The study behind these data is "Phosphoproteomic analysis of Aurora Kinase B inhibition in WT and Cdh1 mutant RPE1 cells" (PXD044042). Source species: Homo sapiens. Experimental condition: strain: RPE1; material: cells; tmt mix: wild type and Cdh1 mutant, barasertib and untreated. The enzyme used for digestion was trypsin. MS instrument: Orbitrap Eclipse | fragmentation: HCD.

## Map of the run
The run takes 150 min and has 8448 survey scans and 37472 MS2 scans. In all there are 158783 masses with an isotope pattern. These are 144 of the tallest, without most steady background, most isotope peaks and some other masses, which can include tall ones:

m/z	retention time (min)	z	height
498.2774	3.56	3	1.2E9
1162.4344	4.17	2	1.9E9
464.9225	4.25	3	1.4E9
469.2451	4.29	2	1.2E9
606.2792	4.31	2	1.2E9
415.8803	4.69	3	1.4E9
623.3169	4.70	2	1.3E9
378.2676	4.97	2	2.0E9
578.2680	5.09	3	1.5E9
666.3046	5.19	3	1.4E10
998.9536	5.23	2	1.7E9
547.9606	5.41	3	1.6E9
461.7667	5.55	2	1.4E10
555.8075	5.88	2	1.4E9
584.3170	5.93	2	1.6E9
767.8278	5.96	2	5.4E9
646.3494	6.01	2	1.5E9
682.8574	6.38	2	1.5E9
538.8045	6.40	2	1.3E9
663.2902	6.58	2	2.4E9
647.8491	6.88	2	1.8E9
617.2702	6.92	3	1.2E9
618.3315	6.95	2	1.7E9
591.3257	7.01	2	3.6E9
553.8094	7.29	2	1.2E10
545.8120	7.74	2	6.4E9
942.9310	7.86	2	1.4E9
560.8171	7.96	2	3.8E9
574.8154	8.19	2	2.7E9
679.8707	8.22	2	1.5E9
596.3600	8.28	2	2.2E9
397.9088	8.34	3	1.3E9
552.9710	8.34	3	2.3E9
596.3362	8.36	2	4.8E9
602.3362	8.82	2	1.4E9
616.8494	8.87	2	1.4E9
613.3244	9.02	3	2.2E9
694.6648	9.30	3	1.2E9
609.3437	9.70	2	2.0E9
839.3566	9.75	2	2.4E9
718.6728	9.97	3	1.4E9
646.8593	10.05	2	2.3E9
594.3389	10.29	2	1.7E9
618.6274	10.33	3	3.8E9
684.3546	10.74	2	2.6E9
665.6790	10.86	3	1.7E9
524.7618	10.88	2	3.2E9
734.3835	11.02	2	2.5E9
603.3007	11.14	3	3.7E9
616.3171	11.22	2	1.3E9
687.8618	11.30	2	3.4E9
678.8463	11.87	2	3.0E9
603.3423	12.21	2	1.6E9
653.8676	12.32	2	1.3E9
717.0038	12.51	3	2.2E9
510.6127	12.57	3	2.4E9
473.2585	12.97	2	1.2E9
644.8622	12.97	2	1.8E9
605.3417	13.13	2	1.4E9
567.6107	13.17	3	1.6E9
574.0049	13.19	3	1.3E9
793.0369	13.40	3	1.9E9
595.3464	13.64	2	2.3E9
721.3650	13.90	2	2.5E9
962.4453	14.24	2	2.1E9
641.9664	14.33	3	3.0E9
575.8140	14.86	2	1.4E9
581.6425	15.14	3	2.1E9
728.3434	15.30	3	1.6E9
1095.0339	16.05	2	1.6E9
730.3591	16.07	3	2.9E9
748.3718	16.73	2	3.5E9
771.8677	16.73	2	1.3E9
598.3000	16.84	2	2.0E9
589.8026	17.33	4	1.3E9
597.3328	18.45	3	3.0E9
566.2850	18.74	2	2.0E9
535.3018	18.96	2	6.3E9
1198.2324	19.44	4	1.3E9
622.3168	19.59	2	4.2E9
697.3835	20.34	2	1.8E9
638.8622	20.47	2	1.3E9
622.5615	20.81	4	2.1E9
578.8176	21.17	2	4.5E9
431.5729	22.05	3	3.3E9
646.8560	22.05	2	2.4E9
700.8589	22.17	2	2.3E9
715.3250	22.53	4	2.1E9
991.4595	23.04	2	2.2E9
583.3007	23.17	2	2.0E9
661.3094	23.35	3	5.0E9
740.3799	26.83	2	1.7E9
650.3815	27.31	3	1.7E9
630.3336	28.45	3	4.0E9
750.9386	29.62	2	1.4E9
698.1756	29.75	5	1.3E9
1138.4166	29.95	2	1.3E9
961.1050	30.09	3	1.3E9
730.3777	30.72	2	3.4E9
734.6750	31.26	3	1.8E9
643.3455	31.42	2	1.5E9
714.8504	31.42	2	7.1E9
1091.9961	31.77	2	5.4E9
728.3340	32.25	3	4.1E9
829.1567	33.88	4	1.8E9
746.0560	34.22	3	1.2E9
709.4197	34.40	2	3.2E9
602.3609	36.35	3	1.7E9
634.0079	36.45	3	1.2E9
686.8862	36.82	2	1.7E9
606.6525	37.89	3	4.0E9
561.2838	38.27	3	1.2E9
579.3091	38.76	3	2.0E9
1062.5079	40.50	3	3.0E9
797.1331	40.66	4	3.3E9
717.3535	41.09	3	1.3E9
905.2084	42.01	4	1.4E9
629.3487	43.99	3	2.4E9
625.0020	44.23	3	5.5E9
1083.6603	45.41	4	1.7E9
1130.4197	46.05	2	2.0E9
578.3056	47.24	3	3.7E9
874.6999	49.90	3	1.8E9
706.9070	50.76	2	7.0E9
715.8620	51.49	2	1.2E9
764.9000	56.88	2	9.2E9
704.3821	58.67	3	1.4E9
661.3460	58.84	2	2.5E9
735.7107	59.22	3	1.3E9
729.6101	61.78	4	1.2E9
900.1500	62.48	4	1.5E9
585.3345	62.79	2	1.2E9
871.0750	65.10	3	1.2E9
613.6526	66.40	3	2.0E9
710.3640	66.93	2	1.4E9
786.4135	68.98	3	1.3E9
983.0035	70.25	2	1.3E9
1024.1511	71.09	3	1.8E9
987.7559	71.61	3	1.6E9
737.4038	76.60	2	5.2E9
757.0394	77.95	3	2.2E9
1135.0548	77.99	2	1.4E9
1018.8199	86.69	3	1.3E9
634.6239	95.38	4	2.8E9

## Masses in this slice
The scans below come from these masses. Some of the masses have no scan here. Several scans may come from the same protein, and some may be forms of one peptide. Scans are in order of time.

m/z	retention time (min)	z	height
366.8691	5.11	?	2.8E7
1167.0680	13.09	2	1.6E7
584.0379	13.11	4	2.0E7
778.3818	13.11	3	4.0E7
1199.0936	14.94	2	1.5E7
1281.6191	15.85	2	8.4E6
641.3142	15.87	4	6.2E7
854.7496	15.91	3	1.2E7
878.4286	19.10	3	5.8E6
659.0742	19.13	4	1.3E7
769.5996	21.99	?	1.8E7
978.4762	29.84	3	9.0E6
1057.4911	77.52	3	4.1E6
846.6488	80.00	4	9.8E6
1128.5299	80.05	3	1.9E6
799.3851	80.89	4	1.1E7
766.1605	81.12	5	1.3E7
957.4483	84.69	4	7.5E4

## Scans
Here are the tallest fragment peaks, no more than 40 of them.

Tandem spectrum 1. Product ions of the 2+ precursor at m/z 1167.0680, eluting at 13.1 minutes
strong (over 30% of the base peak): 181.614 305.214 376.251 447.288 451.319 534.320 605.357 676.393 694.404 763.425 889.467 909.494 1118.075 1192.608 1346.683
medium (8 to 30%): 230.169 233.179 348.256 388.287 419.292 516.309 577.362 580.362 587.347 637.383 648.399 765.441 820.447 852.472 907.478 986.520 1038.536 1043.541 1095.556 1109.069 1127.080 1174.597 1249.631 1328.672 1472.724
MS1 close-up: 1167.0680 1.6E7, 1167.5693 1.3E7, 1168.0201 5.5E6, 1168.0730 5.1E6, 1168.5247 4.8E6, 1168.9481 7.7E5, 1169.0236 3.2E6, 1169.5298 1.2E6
Fragment assignments: cleaved tag (305.214) | a1 (348.256) | b1 (376.251) | a2 (419.292) | b2 (447.288) | y1 (451.319) | b3-H2O (516.309) | b3 (534.320) | a4 (577.362) | y2 (580.362) | b4-H2O (587.347) | b4 (605.357) | y3 (637.383) | a5 (648.399) | b5 (676.393) | y4 (694.404) | b6 (763.425) | y5 (765.441) | b7 (820.447) | y6 (852.472) | b8-H3PO4 (889.467) | y7 (909.494) | b9-H3PO4 (986.520) | y8 (1038.536) | b10-H3PO4 (1043.541) | y9 (1095.556) | parent-H3PO4++ (1118.075) | y10-H2O (1174.597) | y10 (1192.608) | y11 (1249.631) | y12-H2O (1328.672) | y12 (1346.683) | y14-H3PO4 (1472.724)
Plausible peptides: {"[TMTpro]-AASAASGS[Phospho]PGPGEGSAGGEK[TMTpro]": "99%"}

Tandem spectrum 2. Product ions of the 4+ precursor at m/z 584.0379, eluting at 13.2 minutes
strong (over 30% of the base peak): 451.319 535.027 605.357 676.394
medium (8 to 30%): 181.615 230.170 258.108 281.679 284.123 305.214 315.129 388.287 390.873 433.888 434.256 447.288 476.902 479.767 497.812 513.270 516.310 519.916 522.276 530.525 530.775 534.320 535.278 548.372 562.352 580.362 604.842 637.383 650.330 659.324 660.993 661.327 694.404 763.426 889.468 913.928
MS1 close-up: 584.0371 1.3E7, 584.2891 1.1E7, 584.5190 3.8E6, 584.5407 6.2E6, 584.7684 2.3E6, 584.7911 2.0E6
The same neutral mass as scan 1, at another charge and at about the same time. The peaks in common include scan 1's b3, b4, b5, b6, y1, y2, y3 and y4.
Fragment assignments: y2-H2O++ (281.679) | int. PGE (284.123) | cleaved tag (305.214) | int. AGGE (315.129) | b2 (447.288) | y1 (451.319) | b3-H2O (516.310) | b3 (534.320) | y2-H2O (562.352) | y2 (580.362) | b4 (605.357) | y3 (637.383) | b5 (676.394) | y4 (694.404) | b6 (763.426) | b8-H3PO4 (889.468)
Plausible peptides: {"[TMTpro]-AASAASGS[Phospho]PGPGEGSAGGEK[TMTpro]": "95%"}

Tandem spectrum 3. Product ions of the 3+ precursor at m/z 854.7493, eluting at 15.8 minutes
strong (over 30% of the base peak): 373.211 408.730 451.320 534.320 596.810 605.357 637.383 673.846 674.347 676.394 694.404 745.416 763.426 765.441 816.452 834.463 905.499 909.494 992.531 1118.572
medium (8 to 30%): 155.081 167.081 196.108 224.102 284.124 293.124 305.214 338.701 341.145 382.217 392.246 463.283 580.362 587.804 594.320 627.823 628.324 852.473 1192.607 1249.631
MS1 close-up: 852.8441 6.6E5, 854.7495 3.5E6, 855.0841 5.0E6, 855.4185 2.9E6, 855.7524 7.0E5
Against scan 2, this peptide measures about 229.10 Da heavier. Shared peaks include scan 2's y1, y2, y3 and y4. Moved by the same mass: scan 2's b2 to 676.394 (b5 here), b3 to 763.426 (b6 here), b4 to 834.463 (b7 here), b5 to 905.499 (b8 here), b6 to 992.531 (b9 here).
Fragment assignments: int. PG (155.081) | int. PGE (284.124) | cleaved tag (305.214) | y4-H2O++ (338.701) | int. GPGE (341.145) | b1 (392.246) | y1 (451.320) | b2 (463.283) | b3 (534.320) | y2 (580.362) | y10-H2O++ (587.804) | y10++ (596.810) | b4 (605.357) | y3 (637.383) | y12++ (673.846) | y12++ isotope (674.347) | b5 (676.394) | y4 (694.404) | b6-H2O (745.416) | b6 (763.426) | y5 (765.441) | b7-H2O (816.452) | b7 (834.463) | y6 (852.473) | b8 (905.499) | y7 (909.494) | b9 (992.531) | b11-H3PO4 (1118.572) | y10 (1192.607) | y11 (1249.631)
Plausible peptides: {"[TMTpro]-SAAAASAASGS[Phospho]PGPGEGSAGGEK[TMTpro]": "95%"}

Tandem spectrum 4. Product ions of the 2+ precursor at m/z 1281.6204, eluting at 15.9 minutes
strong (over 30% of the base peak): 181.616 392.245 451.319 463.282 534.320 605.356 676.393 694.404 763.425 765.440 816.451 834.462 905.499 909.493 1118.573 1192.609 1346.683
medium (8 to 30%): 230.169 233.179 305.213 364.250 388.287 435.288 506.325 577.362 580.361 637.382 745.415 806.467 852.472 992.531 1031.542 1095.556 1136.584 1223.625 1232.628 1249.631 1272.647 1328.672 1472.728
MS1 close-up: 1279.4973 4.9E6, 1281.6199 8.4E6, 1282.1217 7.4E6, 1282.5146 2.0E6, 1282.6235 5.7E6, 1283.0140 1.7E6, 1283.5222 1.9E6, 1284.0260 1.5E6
Same neutral mass as scan 3, in a different charge state and at about the same time. Shared peaks include scan 3's y2, y3, y4, y5, y6, y7, y10 and y11.
Fragment assignments: cleaved tag (305.213) | a1 (364.250) | b1 (392.245) | a2 (435.288) | y1 (451.319) | b2 (463.282) | a3 (506.325) | b3 (534.320) | a4 (577.362) | y2 (580.361) | b4 (605.356) | y3 (637.382) | b5 (676.393) | y4 (694.404) | b6-H2O (745.415) | b6 (763.425) | y5 (765.440) | a7 (806.467) | b7-H2O (816.451) | b7 (834.462) | y6 (852.472) | b8 (905.499) | y7 (909.493) | b9 (992.531) | b10-H2O (1031.542) | y9 (1095.556) | b11-H3PO4 (1118.573) | y10 (1192.609) | parent-H3PO4++ (1232.628) | y11 (1249.631) | b13-H3PO4 (1272.647) | y12-H2O (1328.672) | y12 (1346.683) | y14-H3PO4 (1472.728)
Plausible peptides: {"[TMTpro]-SAAAASAASGS[Phospho]PGPGEGSAGGEK[TMTpro]": "99%"}

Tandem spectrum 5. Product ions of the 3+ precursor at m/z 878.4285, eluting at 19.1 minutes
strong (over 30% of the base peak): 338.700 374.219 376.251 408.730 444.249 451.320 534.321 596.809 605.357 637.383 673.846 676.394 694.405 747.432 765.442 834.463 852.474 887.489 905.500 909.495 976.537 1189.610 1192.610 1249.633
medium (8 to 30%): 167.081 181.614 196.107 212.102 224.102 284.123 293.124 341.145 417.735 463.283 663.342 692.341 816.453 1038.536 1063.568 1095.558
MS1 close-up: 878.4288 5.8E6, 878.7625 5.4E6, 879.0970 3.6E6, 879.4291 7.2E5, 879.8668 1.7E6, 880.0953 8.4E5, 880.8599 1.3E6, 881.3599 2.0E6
Relative to scan 4, this peptide measures about 71.04 Da heavier. Recurring here: scan 4's y3, y4, y5, y6, y7, y9, y10 and y11. Shifted by that mass: that scan's b1 to 463.283 (b2 here), b2 to 534.321 (b3 here), b3 to 605.357 (b4 here), b4 to 676.394 (b5 here), b5 to 747.432 (b6 here).
Fragment assignments: int. GPG (212.102) | int. PGE (284.123) | y4-H2O++ (338.700) | int. GPGE (341.145) | y5-H2O++ (374.219) | b1 (376.251) | y6-H2O++ (417.735) | y1 (451.320) | b2 (463.283) | b3 (534.321) | y10++ (596.809) | b4 (605.357) | y3 (637.383) | y12++ (673.846) | b5 (676.394) | y4 (694.405) | b6 (747.432) | y5 (765.442) | b7-H2O (816.453) | b7 (834.463) | y6 (852.474) | b8-H2O (887.489) | b8 (905.500) | y7 (909.495) | b9 (976.537) | y8 (1038.536) | b10 (1063.568) | y9 (1095.558) | b12-H3PO4 (1189.610) | y10 (1192.610) | y11 (1249.633)
Plausible peptides: {"[TMTpro]-ASAAAASAASGS[Phospho]PGPGEGSAGGEK[TMTpro]": "95%"}

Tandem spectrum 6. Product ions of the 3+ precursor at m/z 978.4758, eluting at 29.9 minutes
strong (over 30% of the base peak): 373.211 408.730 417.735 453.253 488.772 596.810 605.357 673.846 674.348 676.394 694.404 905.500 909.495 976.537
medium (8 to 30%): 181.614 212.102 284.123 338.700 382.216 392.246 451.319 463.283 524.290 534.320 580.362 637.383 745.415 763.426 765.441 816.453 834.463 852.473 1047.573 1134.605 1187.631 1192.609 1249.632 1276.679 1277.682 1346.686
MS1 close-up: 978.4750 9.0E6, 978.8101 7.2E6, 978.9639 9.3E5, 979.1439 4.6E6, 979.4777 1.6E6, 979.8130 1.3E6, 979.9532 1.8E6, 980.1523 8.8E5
Relative to scan 5, the neutral mass is about 300.14 Da heavier. The peaks in common include scan 5's y4, y5, y6, y7, y10, y10++, y11 and y12++. Shifted by that mass: scan 5's b1 to 676.394 (b5 here), b2 to 763.426 (b6 here), b3 to 834.463 (b7 here), b4 to 905.500 (b8 here), b5 to 976.537 (b9 here).
Fragment assignments: int. GPG (212.102) | int. PGE (284.123) | y4-H2O++ (338.700) | b1 (392.246) | y6-H2O++ (417.735) | y1 (451.319) | b2 (463.283) | b3 (534.320) | y2 (580.362) | y10++ (596.810) | b4 (605.357) | y3 (637.383) | y12++ (673.846) | y12++ isotope (674.348) | b5 (676.394) | y4 (694.404) | b6-H2O (745.415) | b6 (763.426) | y5 (765.441) | b7-H2O (816.453) | b7 (834.463) | y6 (852.473) | b8 (905.500) | y7 (909.495) | b9 (976.537) | b10 (1047.573) | b11 (1134.605) | b12-H2O (1187.631) | y10 (1192.609) | y11 (1249.632) | b13 (1276.679) | b13 isotope (1277.682) | y12 (1346.686)
Plausible peptides: {"[TMTpro]-SAAAASAAAASAASGS[Phospho]PGPGEGSAGGEK[TMTpro]": "70%", "[TMTpro]-SAAAASAAAASAAS[Phospho]GSPGPGEGSAGGEK[TMTpro]": "30%"}

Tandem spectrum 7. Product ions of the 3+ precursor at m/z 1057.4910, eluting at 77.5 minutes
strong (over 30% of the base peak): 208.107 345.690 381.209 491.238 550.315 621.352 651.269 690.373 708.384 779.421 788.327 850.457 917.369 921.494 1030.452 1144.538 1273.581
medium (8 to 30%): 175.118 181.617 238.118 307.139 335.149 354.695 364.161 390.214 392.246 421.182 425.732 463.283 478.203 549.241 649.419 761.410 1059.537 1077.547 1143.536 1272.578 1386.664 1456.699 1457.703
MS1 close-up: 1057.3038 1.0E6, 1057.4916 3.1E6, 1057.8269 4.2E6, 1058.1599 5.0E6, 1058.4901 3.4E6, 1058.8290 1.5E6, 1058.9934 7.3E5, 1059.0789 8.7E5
Fragment assignments: y1 (175.118) | y2 (335.149) | b1 (392.246) | b2 (463.283) | y4 (491.238) | b3 (550.315) | b4 (621.352) | y5 (651.269) | b5-H2O (690.373) | b5 (708.384) | b6-H2O (761.410) | b6 (779.421) | y6 (788.327) | b7 (850.457) | y7 (917.369) | b8 (921.494) | y8 (1030.452) | b10-H3PO4 (1077.547) | y9 (1143.536) | y9 isotope (1144.538) | b11 (1272.578) | b11 isotope (1273.581) | y12 (1456.699) | y12 isotope (1457.703)
Plausible peptides: {"[TMTpro]-SASASAAASS[Phospho]PAGGGAEALELLEHC[Carbamidomethyl]GVC[Carbamidomethyl]R": "80%", "[TMTpro]-SASASAAAS[Phospho]SPAGGGAEALELLEHC[Carbamidomethyl]GVC[Carbamidomethyl]R": "15%"}

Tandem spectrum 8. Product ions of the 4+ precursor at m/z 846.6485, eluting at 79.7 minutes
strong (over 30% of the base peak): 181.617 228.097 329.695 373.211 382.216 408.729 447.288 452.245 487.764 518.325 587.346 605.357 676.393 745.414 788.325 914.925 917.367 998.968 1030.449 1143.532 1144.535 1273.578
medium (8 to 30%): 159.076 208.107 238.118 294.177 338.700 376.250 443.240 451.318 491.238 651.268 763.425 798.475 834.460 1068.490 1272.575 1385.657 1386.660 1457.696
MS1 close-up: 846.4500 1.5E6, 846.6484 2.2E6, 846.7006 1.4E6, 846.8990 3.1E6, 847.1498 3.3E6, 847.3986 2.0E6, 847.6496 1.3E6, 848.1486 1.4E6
Fragment assignments: int. AS (159.076) | b1 (376.250) | b2 (447.288) | y4 (491.238) | b3 (518.325) | b4-H2O (587.346) | b4 (605.357) | y5 (651.268) | b5 (676.393) | b6-H2O (745.414) | b6 (763.425) | y6 (788.325) | b7 (834.460) | y7 (917.367) | y8 (1030.449) | b10 (1143.532) | b10 isotope (1144.535) | y10 (1272.575) | y10 isotope (1273.578) | y11 (1385.657) | y11 isotope (1386.660)
Plausible peptides: {"[TMTpro]-AAASASAS[Phospho]AAASSPAGGGAEALELLEHC[Carbamidomethyl]GVC[Carbamidomethyl]R": "85%"}

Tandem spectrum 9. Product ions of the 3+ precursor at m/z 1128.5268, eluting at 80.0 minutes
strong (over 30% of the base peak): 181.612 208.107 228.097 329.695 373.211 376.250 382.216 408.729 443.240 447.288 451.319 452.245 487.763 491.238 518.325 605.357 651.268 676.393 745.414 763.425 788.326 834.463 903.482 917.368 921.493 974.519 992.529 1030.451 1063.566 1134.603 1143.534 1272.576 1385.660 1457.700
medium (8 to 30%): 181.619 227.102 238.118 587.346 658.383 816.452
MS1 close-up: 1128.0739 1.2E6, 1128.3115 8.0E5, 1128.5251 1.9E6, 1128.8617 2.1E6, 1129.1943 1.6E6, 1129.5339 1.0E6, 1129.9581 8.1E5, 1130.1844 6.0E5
The same neutral mass as scan 8, at another charge and at about the same time. A modification may sit on another residue here, which would move the fragments between the two sites. The peaks in common include that scan's b7, y4, y5, y6, y7, y8, y10 and y11.
Fragment assignments: b1 (376.250) | b2 (447.288) | y4 (491.238) | b3 (518.325) | b4-H2O (587.346) | b4 (605.357) | y5 (651.268) | b5-H2O (658.383) | b5 (676.393) | b6-H2O (745.414) | b6 (763.425) | y6 (788.326) | b7-H2O (816.452) | b7 (834.463) | b8-H2O (903.482) | y7 (917.368) | b8 (921.493) | b9-H2O (974.519) | b9 (992.529) | y8 (1030.451) | b10 (1063.566) | b11 (1134.603) | y9 (1143.534) | y10 (1272.576) | y11 (1385.660)
Plausible peptides: {"[TMTpro]-AAASASASAAASS[Phospho]PAGGGAEALELLEHC[Carbamidomethyl]GVC[Carbamidomethyl]R": "85%", "[TMTpro]-AAASASASAAAS[Phospho]SPAGGGAEALELLEHC[Carbamidomethyl]GVC[Carbamidomethyl]R": "10%"}

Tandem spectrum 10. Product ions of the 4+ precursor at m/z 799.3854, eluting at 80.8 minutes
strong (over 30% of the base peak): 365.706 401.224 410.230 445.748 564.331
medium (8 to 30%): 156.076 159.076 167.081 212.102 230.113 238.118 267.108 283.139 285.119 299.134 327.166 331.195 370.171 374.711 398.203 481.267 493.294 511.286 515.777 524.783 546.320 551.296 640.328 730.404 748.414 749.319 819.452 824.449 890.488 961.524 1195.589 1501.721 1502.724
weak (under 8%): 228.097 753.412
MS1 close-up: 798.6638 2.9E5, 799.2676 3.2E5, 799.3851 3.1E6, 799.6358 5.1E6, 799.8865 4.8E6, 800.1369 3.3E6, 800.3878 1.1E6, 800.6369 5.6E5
Fragment assignments: y1 (156.076) | int. SA (159.076) | int. SAA-H2O (212.102) | int. SAA (230.113) | y2-H2O (267.108) | int. PAGG (283.139) | y2 (285.119) | int. APSA (327.166) | y3 (398.203) | b2 (493.294) | y4 (511.286) | b3-H2O (546.320) | b3 (564.331) | y5 (640.328) | b5-H2O (730.404) | b5 (748.414) | y6 (753.412) | b6 (819.452) | y7 (824.449) | b7 (890.488) | b8 (961.524) | y12 (1195.589)
Plausible peptides: {"[TMTpro]-STAPSAAAS[Phospho]ASASAAASSPAGGGAEALELLEH": "55%", "[TMTpro]-STAPSAAASASASAAASS[Phospho]PAGGGAEALELLEH": "20%", "[TMTpro]-STAPSAAASAS[Phospho]ASAAASSPAGGGAEALELLEH": "5%", "[TMTpro]-STAPSAAASASAS[Phospho]AAASSPAGGGAEALELLEH": "5%"}

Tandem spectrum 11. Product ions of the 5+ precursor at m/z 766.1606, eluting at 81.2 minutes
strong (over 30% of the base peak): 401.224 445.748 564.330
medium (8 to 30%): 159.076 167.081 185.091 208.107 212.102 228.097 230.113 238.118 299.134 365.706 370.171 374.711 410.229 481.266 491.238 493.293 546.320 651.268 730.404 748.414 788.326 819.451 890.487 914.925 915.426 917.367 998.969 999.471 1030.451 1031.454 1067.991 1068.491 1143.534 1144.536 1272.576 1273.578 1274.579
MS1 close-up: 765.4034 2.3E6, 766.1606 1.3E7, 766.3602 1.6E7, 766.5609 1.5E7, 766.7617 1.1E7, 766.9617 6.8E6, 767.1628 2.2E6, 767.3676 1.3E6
Fragment assignments: int. SAA-H2O (212.102) | int. SAA (230.113) | y4 (491.238) | b2 (493.293) | b3-H2O (546.320) | b3 (564.330) | y5 (651.268) | b5-H2O (730.404) | b5 (748.414) | y6 (788.326) | b6 (819.451) | b7 (890.487) | y7 (917.367) | y8 (1030.451) | y9 (1143.534) | y9 isotope (1144.536) | y10 (1272.576) | y10 isotope (1273.578) | y10 2nd isotope (1274.579)
Plausible peptides: {"[TMTpro]-STAPSAAASASASAAASS[Phospho]PAGGGAEALELLEHC[Carbamidomethyl]GVC[Carbamidomethyl]R": "40%", "[TMTpro]-STAPSAAASAS[Phospho]ASAAASSPAGGGAEALELLEHC[Carbamidomethyl]GVC[Carbamidomethyl]R": "10%", "[TMTpro]-STAPSAAASASAS[Phospho]AAASSPAGGGAEALELLEHC[Carbamidomethyl]GVC[Carbamidomethyl]R": "10%", "[TMTpro]-STAPSAAASASASAAAS[Phospho]SPAGGGAEALELLEHC[Carbamidomethyl]GVC[Carbamidomethyl]R": "10%"}

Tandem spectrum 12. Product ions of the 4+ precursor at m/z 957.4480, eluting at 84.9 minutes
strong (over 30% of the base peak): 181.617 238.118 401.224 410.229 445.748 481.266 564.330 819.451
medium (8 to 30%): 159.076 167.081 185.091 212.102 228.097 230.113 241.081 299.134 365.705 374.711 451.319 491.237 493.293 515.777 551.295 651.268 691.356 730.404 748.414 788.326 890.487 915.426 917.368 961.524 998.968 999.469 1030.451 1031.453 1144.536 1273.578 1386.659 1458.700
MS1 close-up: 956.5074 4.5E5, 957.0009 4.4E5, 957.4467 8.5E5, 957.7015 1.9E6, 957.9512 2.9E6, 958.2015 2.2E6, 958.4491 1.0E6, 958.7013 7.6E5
Fragment assignments: int. SAA-H2O (212.102) | int. SAA (230.113) | y4 (491.237) | b2 (493.293) | b3 (564.330) | y5 (651.268) | b5-H2O (730.404) | b5 (748.414) | y6 (788.326) | b6 (819.451) | b7 (890.487) | y7 (917.368) | b8 (961.524) | y8 (1030.451) | y8 isotope (1031.453)
Plausible peptides: {"[TMTpro]-STAPSAAAS[Phospho]ASASAAASSPAGGGAEALELLEHC[Carbamidomethyl]GVC[Carbamidomethyl]R": "35%", "[TMTpro]-STAPSAAASASASAAASS[Phospho]PAGGGAEALELLEHC[Carbamidomethyl]GVC[Carbamidomethyl]R": "30%", "[TMTpro]-STAPSAAASAS[Phospho]ASAAASSPAGGGAEALELLEHC[Carbamidomethyl]GVC[Carbamidomethyl]R": "10%", "[TMTpro]-STAPSAAASASAS[Phospho]AAASSPAGGGAEALELLEHC[Carbamidomethyl]GVC[Carbamidomethyl]R": "10%"}

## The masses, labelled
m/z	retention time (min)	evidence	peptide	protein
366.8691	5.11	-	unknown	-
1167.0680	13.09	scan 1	[TMTpro]-AASAASGS[Phospho]PGPGEGSAGGEK[TMTpro]	TRIM28
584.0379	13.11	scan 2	[TMTpro]-AASAASGS[Phospho]PGPGEGSAGGEK[TMTpro]	TRIM28
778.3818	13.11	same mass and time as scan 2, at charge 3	[TMTpro]-AASAASGS[Phospho]PGPGEGSAGGEK[TMTpro]	TRIM28
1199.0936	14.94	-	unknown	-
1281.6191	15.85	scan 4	[TMTpro]-SAAAASAASGS[Phospho]PGPGEGSAGGEK[TMTpro]	TRIM28
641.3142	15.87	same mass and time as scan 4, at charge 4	[TMTpro]-SAAAASAASGS[Phospho]PGPGEGSAGGEK[TMTpro]	TRIM28
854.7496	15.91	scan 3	[TMTpro]-SAAAASAASGS[Phospho]PGPGEGSAGGEK[TMTpro]	TRIM28
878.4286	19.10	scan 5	[TMTpro]-ASAAAASAASGS[Phospho]PGPGEGSAGGEK[TMTpro]	TRIM28
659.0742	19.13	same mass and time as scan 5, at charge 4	[TMTpro]-ASAAAASAASGS[Phospho]PGPGEGSAGGEK[TMTpro]	TRIM28
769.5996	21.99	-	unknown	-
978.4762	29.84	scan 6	[TMTpro]-SAAAASAAAASAASGS[Phospho]PGPGEGSAGGEK[TMTpro] (site uncertain)	TRIM28
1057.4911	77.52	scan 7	[TMTpro]-SASASAAASS[Phospho]PAGGGAEALELLEHC[Carbamidomethyl]GVC[Carbamidomethyl]R (site uncertain)	TRIM28
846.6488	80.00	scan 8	[TMTpro]-AAASASAS[Phospho]AAASSPAGGGAEALELLEHC[Carbamidomethyl]GVC[Carbamidomethyl]R	TRIM28
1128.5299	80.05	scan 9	[TMTpro]-AAASASASAAASS[Phospho]PAGGGAEALELLEHC[Carbamidomethyl]GVC[Carbamidomethyl]R (site uncertain)	TRIM28
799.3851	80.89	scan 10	[TMTpro]-STAPSAAAS[Phospho]ASASAAASSPAGGGAEALELLEH (site uncertain)	TRIM28
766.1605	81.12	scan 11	[TMTpro]-STAPSAAASASASAAASS[Phospho]PAGGGAEALELLEHC[Carbamidomethyl]GVC[Carbamidomethyl]R (only a guess)	TRIM28, if the peptide is right
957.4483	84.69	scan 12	[TMTpro]-STAPSAAAS[Phospho]ASASAAASSPAGGGAEALELLEHC[Carbamidomethyl]GVC[Carbamidomethyl]R (only a guess)	TRIM28, if the peptide is right

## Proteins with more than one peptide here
- Scans 1, 2, 3, 4, 5, 6, 7, 8, 9 and 10: 7 peptides of Transcription intermediary factor 1-beta (TRIM28, Q13263). These scans cover residues 4-31 and 33-69 of its 835 residues. Scans 11 and 12 may belong here too.